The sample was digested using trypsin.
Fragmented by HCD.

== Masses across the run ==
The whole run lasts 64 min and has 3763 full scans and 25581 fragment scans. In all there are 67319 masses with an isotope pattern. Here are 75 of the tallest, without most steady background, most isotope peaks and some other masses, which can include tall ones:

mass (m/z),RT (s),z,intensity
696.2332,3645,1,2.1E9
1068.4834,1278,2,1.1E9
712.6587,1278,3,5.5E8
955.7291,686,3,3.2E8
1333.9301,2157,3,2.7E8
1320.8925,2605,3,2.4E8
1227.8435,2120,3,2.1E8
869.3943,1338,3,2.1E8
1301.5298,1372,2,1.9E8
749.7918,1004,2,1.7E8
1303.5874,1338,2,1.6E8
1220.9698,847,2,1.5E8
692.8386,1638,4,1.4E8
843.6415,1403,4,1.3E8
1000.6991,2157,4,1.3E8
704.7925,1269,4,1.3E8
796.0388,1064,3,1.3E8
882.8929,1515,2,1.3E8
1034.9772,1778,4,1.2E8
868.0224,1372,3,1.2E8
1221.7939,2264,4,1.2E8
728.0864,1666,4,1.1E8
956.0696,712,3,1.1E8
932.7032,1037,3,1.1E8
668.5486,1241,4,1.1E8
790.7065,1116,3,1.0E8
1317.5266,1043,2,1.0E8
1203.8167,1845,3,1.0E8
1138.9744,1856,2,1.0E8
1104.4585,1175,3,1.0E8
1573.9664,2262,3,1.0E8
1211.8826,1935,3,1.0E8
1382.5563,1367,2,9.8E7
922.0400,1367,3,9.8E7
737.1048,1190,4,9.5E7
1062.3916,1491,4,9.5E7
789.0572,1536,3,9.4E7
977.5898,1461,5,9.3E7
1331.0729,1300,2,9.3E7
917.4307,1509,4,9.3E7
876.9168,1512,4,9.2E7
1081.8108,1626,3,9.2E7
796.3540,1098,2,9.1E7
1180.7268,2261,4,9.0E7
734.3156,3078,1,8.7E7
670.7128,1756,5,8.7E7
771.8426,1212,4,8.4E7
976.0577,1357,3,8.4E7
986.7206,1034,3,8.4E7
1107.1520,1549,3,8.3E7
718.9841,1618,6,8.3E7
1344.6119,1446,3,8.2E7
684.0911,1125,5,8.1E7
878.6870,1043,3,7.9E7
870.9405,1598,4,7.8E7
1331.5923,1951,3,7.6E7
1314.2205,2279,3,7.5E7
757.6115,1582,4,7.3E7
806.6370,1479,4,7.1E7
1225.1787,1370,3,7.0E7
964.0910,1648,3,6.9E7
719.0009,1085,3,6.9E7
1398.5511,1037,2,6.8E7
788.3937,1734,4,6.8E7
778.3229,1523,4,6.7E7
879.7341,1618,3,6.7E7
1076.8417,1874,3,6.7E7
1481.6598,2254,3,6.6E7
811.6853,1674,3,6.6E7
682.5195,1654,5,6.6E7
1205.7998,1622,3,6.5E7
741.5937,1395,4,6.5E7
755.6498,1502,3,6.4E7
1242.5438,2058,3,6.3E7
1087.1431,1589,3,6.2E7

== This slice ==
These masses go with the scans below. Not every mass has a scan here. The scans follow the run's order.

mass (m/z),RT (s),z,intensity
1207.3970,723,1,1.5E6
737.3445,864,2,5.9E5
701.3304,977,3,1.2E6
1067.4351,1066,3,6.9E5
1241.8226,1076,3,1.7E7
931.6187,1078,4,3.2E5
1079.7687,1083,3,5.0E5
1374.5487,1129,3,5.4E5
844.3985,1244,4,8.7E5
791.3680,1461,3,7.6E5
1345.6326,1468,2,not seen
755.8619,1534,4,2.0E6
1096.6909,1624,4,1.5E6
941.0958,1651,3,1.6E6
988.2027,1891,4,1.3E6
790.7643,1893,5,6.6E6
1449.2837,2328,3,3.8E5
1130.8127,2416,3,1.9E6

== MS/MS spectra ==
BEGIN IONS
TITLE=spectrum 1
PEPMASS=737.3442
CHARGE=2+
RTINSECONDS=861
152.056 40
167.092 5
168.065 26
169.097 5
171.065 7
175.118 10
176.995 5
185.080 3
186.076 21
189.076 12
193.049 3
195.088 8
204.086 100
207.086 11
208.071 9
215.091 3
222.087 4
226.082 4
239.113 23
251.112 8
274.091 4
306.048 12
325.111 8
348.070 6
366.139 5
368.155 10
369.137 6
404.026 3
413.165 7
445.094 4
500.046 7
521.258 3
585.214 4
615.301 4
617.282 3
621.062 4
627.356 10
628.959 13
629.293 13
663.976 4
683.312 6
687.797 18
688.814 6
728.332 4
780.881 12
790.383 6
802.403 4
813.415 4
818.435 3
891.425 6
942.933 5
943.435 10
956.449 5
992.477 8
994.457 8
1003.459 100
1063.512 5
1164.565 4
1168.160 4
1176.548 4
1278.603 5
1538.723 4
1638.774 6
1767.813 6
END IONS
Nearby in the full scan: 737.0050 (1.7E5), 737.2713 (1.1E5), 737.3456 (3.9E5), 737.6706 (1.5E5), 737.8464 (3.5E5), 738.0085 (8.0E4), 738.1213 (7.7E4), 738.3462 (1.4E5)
Fragment ions: [(818.435, "y7"), (1176.548, "y11"), (688.814, "y13++"), (169.097, "b2"), (413.165, "b4"), (585.214, "b6"), (728.332, "precursor-H2O++")]
Candidates, best first: {"PAEDGDAKTDQAQK": "55%", "none of these": "45%"}

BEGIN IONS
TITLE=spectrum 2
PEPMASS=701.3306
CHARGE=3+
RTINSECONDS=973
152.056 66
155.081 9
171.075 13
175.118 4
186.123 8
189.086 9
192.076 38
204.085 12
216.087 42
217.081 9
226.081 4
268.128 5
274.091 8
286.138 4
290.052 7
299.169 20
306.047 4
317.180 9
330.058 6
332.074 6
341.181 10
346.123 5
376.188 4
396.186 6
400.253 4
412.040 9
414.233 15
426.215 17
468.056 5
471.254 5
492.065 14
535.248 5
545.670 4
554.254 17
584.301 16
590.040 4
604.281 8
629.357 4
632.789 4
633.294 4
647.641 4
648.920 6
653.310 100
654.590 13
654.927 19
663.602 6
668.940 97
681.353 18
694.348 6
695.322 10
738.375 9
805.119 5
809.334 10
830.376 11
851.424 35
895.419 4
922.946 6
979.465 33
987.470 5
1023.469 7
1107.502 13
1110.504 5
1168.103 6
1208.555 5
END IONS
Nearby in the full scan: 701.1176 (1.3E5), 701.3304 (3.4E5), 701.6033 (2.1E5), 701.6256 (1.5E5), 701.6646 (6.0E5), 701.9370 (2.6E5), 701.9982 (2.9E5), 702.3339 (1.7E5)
Fragment ions: [(317.180, "y3"), (414.233, "y4"), (471.254, "y5"), (584.301, "y6"), (681.353, "y7"), (341.181, "y7++"), (738.375, "y8"), (851.424, "y9"), (426.215, "y9++"), (1023.469, "y11"), (1110.504, "y12"), (604.281, "y13++"), (632.789, "y14++"), (830.376, "y18++"), (922.946, "y20++"), (979.465, "y21++"), (653.310, "y21+++"), (895.419, "b10"), (186.123, "y2-H2O"), (299.169, "y3-H2O"), (695.322, "precursor-H2O+++"), (268.128, "internal-P[Oxidation]GP"), (396.186, "internal-P[Oxidation]GPQ"), (535.248, "internal-P[Oxidation]GPP[Oxidation]GP"), (633.294, "y14++ iso1")]
Candidates, best first: {"GSP[Oxidation]GKP[Oxidation]GPQGPSGDP[Oxidation]GPP[Oxidation]GPP[Oxidation]GK": "65%", "none of these": "35%"}

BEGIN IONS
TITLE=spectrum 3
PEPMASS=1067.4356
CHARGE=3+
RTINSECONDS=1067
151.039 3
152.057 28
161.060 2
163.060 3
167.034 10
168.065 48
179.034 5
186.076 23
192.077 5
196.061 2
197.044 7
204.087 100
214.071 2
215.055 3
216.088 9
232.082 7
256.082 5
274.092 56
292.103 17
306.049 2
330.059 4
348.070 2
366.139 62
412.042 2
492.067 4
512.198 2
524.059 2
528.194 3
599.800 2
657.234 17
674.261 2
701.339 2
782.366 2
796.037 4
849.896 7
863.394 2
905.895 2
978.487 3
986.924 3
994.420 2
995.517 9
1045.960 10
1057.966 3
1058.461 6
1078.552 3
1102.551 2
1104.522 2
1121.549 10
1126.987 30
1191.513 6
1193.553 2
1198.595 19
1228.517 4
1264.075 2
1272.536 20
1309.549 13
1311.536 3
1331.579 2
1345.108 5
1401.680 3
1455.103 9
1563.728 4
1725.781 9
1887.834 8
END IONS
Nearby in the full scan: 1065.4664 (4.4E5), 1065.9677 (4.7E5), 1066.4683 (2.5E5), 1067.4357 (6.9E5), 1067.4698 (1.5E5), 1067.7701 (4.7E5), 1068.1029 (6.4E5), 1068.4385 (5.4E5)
Fragment ions: nothing assigned
Candidates, best first: unassigned

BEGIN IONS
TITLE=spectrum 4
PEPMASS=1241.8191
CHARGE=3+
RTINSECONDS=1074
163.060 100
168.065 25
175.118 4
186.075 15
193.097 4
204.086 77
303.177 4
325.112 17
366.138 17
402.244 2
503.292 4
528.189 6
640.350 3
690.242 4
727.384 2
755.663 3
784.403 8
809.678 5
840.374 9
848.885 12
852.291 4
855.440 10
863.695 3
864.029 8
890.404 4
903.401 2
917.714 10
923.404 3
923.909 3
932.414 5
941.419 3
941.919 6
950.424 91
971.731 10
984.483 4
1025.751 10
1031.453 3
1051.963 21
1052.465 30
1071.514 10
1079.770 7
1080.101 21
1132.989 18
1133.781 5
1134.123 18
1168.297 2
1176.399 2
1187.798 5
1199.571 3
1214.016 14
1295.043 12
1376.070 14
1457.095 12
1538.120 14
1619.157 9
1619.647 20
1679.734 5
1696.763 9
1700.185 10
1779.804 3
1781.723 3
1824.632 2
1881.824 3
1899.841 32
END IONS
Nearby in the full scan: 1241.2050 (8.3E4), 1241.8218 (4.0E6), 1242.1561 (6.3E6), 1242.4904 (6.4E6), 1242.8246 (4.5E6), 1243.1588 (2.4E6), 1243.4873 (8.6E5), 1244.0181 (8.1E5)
Fragment ions: [(175.118, "y1"), (303.177, "y2"), (855.440, "y8"), (984.483, "y9"), (1071.514, "y10"), (1199.571, "y11"), (193.097, "a2"), (168.065, "HexNAc-2H2O oxonium"), (186.075, "HexNAc-H2O oxonium"), (204.086, "HexNAc oxonium"), (366.138, "HexHexNAc oxonium"), (528.189, "Hex2HexNAc oxonium"), (755.663, "Y3+++"), (809.678, "Y4+++"), (848.885, "Y0++"), (863.695, "Y5+++"), (950.424, "Y1++"), (1051.963, "Y2++"), (1132.989, "Y3++"), (1214.016, "Y4++"), (1295.043, "Y5++"), (1696.763, "Y0"), (1899.841, "Y1"), (864.029, "Y5+++ iso1"), (1052.465, "Y2++ iso1")]
Candidates, best first: {"GYYN[Glycan:HexNAc2Hex10]QSEGGSHTIQR": "90%"}

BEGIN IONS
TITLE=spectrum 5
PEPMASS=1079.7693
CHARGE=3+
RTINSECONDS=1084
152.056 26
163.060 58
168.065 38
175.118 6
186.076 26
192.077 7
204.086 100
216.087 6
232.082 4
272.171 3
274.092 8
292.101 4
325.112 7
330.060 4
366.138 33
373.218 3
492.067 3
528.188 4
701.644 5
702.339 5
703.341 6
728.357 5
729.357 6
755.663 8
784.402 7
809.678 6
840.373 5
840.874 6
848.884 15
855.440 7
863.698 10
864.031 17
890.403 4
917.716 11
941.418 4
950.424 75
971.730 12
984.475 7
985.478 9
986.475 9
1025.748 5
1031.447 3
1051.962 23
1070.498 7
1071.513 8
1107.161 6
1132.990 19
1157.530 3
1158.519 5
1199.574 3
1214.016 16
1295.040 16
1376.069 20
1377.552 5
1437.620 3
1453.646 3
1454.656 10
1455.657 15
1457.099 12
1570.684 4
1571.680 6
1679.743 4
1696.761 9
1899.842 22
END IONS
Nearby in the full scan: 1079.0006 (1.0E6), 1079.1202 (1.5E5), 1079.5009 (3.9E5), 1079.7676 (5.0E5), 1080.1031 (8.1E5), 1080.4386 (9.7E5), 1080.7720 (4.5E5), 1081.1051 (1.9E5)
Fragment ions: [(175.118, "y1"), (855.440, "y8"), (984.475, "y9"), (1071.513, "y10"), (1199.574, "y11"), (168.065, "HexNAc-2H2O oxonium"), (186.076, "HexNAc-H2O oxonium"), (204.086, "HexNAc oxonium"), (366.138, "HexHexNAc oxonium"), (528.188, "Hex2HexNAc oxonium"), (701.644, "Y2+++"), (755.663, "Y3+++"), (809.678, "Y4+++"), (848.884, "Y0++"), (863.698, "Y5+++"), (950.424, "Y1++"), (1051.962, "Y2++"), (1132.990, "Y3++"), (1214.016, "Y4++"), (1295.040, "Y5++"), (1696.761, "Y0"), (1899.842, "Y1"), (864.031, "Y5+++ iso1")]
Candidates, best first: {"GYYNQSEGGSHTIQR with an N-glycan of about 1541 Da, composition not settled": "90%"}

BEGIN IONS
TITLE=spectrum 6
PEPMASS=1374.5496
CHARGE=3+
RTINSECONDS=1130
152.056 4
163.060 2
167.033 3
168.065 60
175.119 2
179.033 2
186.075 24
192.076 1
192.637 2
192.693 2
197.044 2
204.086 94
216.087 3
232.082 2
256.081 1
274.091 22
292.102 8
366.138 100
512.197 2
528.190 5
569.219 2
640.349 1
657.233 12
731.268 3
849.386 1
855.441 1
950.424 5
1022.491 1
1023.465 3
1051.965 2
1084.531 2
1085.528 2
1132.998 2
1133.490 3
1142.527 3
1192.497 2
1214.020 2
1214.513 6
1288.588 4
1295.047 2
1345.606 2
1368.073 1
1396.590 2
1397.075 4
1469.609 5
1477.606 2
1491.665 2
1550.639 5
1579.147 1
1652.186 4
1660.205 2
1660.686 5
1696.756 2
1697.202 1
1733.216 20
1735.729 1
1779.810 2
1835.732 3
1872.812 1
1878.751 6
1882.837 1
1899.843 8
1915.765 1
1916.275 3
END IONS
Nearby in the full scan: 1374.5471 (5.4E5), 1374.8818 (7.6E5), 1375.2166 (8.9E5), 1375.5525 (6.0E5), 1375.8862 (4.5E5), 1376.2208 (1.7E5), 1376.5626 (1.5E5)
Fragment ions: nothing assigned
Candidates, best first: none found

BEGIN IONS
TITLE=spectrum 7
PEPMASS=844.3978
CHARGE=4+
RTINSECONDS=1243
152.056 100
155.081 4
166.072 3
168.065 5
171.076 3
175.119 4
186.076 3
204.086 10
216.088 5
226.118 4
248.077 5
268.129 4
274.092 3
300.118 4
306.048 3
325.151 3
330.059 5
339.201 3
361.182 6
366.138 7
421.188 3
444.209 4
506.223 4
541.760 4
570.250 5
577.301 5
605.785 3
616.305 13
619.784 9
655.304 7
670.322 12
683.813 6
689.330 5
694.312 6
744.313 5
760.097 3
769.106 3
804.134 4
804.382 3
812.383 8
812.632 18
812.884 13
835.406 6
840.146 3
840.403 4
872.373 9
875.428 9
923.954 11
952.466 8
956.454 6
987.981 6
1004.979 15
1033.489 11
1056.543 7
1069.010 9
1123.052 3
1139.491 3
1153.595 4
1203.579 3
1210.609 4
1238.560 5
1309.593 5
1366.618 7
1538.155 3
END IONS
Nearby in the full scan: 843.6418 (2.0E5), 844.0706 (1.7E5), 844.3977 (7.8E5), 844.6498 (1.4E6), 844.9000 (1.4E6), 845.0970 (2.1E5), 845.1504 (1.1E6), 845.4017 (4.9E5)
Fragment ions: nothing assigned
Candidates, best first: no reliable match

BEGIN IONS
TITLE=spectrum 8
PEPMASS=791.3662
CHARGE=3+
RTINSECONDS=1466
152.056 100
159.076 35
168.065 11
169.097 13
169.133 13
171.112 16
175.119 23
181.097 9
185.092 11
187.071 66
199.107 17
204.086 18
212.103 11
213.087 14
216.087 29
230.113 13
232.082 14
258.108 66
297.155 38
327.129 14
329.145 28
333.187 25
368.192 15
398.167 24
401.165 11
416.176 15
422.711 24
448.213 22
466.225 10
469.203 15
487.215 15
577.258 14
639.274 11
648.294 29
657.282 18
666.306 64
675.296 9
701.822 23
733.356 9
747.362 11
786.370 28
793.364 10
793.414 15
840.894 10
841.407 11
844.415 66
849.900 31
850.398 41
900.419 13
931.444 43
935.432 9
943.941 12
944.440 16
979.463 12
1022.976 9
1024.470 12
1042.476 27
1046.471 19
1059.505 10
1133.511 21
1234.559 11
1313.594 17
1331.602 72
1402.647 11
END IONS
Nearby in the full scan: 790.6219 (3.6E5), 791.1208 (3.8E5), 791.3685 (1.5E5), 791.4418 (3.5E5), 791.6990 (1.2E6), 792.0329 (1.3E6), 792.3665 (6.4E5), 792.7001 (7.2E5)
Fragment ions: [(577.258, "y5"), (1402.647, "y12"), (187.071, "b2"), (185.092, "y2-H2O"), (159.076, "a2")]
Candidates, best first: {"GELAPSPGMEEPAVWENPYNPS via the M+1 peak": "45%", "none of these": "55%"}

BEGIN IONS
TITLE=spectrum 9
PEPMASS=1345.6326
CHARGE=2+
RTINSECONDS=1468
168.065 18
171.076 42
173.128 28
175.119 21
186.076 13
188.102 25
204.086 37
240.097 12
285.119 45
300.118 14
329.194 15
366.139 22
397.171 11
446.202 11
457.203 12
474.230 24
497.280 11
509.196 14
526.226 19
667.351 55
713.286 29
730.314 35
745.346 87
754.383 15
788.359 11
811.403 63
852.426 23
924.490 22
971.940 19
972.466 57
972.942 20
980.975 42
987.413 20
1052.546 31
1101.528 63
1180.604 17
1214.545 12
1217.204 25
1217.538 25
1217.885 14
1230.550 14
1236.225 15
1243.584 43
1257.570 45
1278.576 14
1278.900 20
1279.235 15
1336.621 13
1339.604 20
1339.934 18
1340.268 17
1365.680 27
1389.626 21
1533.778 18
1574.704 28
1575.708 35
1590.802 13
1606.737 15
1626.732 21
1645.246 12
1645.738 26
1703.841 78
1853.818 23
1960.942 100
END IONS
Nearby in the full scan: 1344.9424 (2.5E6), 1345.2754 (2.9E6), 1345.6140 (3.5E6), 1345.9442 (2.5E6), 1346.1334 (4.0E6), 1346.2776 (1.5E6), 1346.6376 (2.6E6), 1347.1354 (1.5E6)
Fragment ions: [(175.119, "y1"), (1230.550, "b10"), (1214.545, "b21-NH3++"), (1336.621, "precursor-H2O++")]
Candidates, best first: {"PLM[Oxidation]RRDQMEGSPNSSESFEHIAR": "35%", "none of these": "65%"}

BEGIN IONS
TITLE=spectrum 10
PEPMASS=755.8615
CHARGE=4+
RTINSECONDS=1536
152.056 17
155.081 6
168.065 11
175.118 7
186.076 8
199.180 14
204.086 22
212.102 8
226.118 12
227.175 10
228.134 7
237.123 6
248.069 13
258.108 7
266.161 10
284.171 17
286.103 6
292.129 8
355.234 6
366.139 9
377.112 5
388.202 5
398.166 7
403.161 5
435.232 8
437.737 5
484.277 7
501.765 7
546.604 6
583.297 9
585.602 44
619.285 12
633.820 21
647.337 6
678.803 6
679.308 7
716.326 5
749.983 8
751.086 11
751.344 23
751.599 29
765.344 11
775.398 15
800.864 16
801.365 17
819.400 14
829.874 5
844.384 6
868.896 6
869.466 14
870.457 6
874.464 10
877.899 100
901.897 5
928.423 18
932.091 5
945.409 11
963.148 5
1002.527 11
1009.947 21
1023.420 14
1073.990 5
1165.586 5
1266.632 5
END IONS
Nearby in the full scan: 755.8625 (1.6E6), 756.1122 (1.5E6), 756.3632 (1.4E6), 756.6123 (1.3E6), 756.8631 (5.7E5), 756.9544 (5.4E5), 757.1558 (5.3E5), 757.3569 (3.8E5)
Fragment ions: [(284.171, "y2"), (765.344, "y14++"), (877.899, "y16++"), (585.602, "y16+++"), (928.423, "y17++"), (619.285, "y17+++"), (1009.947, "y18++"), (1073.990, "y19++"), (716.326, "y19+++"), (932.091, "y24+++"), (227.175, "b2"), (355.234, "b3"), (484.277, "b4"), (647.337, "b5"), (775.398, "b6"), (874.464, "b7"), (1002.527, "b8"), (1165.586, "b9"), (1266.632, "b10"), (266.161, "y2-H2O"), (868.896, "y16-H2O++"), (199.180, "a2"), (751.599, "precursor-NH3++++"), (226.118, "internal-PQ"), (228.134, "internal-QV"), (258.108, "internal-QE"), (292.129, "internal-YQ"), (398.166, "internal-PQGD")]
Candidates, best first: {"ILQEYQVQYTPQGDSDDGKENQTVHK": "90%"}

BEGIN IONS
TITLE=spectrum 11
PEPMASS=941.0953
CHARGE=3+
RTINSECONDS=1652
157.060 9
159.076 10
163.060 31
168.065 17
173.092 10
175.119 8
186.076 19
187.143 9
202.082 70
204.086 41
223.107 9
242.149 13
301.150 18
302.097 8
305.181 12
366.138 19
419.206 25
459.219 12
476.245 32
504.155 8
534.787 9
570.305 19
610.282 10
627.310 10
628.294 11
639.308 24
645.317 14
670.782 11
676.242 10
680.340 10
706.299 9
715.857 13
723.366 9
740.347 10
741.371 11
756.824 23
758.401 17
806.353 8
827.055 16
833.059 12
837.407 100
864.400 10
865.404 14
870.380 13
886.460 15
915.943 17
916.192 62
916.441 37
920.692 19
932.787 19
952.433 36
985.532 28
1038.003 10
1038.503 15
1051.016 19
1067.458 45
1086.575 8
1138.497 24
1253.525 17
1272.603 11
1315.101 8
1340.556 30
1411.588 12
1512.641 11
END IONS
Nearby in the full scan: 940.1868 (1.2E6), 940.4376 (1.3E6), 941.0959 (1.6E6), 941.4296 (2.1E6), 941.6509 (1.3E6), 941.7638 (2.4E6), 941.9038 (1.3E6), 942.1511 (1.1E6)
Fragment ions: nothing assigned
Candidates, best first: not identified

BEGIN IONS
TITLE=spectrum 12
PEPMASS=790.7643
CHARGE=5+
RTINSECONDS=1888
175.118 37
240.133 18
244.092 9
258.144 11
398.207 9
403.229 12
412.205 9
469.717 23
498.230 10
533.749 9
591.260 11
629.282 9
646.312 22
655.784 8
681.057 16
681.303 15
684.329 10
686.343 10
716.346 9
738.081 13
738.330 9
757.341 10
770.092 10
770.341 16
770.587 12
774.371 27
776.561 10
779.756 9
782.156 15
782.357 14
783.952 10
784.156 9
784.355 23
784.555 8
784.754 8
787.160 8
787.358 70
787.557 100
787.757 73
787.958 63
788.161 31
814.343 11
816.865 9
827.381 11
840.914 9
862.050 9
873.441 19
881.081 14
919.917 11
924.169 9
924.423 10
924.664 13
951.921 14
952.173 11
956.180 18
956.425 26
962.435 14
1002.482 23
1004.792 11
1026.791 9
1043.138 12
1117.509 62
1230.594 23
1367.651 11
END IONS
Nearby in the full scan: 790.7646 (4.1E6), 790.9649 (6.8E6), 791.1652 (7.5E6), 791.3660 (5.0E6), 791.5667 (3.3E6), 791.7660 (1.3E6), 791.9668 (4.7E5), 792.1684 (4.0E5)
Fragment ions: [(175.118, "y1"), (403.229, "y3"), (646.312, "y5"), (774.371, "y6"), (873.441, "y7"), (1002.482, "y8"), (1117.509, "y9"), (1230.594, "y10"), (1367.651, "y11"), (684.329, "y11++"), (840.914, "y14++"), (1004.792, "y26+++"), (1043.138, "y27+++"), (258.144, "b2"), (686.343, "b6"), (412.205, "b7++"), (469.717, "b8++"), (498.230, "b9++"), (533.749, "b10++"), (591.260, "b11++"), (655.784, "b12++"), (814.343, "b15++"), (629.282, "y5-NH3"), (240.133, "b2-H2O"), (787.160, "precursor-H2O^5"), (787.358, "precursor-NH3^5"), (244.092, "internal-NE"), (787.557, "precursor-NH3^5 iso1"), (787.757, "precursor-NH3^5 iso2"), (787.958, "precursor-NH3^5 iso3")]
Candidates, best first: {"KELNSNHDGADETSEKEQQEAIEHIDEVQNEIDR": "99%"}

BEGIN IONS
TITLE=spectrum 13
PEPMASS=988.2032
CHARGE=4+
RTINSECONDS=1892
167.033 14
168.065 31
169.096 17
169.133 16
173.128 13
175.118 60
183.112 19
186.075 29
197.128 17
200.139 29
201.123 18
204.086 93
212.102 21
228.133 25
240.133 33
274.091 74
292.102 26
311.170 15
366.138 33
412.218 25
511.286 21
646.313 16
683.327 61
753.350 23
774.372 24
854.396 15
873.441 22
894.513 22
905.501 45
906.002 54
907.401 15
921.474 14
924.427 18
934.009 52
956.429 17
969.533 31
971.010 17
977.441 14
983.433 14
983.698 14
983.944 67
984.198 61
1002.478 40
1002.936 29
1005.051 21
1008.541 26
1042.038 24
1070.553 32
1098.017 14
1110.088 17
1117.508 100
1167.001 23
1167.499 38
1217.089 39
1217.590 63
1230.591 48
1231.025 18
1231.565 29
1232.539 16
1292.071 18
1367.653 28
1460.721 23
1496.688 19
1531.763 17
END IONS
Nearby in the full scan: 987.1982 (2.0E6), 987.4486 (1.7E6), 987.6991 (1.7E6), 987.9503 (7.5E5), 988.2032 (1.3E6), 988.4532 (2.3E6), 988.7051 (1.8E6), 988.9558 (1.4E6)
The same neutral mass as scan 12, at another charge and at about the same time. Shared peaks include scan 12's y1, y5, y6, y7, y8, y9, y10 and y11.
Fragment ions: [(175.118, "y1"), (646.313, "y5"), (774.372, "y6"), (873.441, "y7"), (1002.478, "y8"), (1117.508, "y9"), (1230.591, "y10"), (1367.653, "y11"), (1496.688, "y12"), (1098.017, "y18++"), (1231.565, "y32+++"), (1292.071, "b23++"), (907.401, "b24+++"), (983.433, "b26+++"), (240.133, "b2-H2O"), (977.441, "b9-H2O"), (983.698, "precursor-H2O++++"), (983.944, "precursor-NH3++++"), (984.198, "precursor-NH3++++ iso1")]
Candidates, best first: {"KELNSNHDGADETSEKEQQEAIEHIDEVQNEIDR": "90%"}

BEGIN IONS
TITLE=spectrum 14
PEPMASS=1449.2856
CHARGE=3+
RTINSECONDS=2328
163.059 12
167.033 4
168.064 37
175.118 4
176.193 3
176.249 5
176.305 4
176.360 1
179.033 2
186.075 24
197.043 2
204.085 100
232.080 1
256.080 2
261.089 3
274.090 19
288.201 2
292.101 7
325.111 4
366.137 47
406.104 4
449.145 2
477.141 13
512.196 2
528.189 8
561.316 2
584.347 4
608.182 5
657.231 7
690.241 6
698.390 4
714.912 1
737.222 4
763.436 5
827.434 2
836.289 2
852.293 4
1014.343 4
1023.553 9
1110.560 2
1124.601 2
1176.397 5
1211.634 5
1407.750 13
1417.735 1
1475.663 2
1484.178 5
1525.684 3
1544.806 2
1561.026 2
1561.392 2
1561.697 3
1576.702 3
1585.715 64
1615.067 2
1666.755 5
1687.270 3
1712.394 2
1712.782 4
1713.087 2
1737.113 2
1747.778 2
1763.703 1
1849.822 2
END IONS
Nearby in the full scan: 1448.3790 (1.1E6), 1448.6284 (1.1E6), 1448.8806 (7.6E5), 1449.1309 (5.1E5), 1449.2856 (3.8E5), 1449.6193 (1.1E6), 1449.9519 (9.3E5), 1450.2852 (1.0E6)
Fragment ions: nothing assigned
Candidates, best first: no reliable match

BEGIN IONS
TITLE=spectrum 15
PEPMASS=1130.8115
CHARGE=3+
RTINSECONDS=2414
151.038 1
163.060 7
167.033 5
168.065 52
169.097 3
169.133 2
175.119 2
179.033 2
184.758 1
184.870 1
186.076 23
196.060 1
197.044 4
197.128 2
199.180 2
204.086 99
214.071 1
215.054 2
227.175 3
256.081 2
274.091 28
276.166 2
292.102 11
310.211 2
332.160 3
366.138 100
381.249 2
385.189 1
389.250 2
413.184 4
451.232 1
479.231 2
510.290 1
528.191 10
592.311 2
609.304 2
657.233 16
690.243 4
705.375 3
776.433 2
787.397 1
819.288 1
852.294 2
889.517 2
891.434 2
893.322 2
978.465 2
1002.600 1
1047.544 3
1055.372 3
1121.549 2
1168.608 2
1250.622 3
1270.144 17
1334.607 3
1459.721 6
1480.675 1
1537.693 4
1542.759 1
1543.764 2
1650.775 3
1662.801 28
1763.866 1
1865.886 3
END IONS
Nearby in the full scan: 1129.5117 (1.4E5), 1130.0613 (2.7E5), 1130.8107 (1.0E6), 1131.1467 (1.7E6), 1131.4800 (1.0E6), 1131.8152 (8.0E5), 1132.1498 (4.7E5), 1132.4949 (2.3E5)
Fragment ions: nothing assigned
Candidates, best first: no reliable match

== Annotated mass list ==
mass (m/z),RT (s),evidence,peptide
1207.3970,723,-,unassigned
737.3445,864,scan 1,PAEDGDAKTDQAQK (uncertain)
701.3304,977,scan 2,GSP[Oxidation]GKP[Oxidation]GPQGPSGDP[Oxidation]GPP[Oxidation]GPP[Oxidation]GK (uncertain)
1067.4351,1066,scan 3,unassigned
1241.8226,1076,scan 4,GYYN[Glycan:HexNAc2Hex10]QSEGGSHTIQR
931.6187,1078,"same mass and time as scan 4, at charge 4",GYYN[Glycan:HexNAc2Hex10]QSEGGSHTIQR
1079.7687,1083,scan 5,GYYNQSEGGSHTIQR carrying about 1541 Da of N-glycan of unsettled composition
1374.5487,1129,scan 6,unassigned
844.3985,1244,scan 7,unassigned
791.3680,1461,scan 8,GELAPSPGMEEPAVWENPYNPS via the M+1 peak (only a guess)
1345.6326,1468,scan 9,PLM[Oxidation]RRDQMEGSPNSSESFEHIAR (only a guess)
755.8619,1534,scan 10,ILQEYQVQYTPQGDSDDGKENQTVHK
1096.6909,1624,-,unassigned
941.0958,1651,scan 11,unassigned
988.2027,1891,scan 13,KELNSNHDGADETSEKEQQEAIEHIDEVQNEIDR
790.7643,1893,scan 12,KELNSNHDGADETSEKEQQEAIEHIDEVQNEIDR
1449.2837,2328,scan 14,unassigned
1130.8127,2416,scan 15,unassigned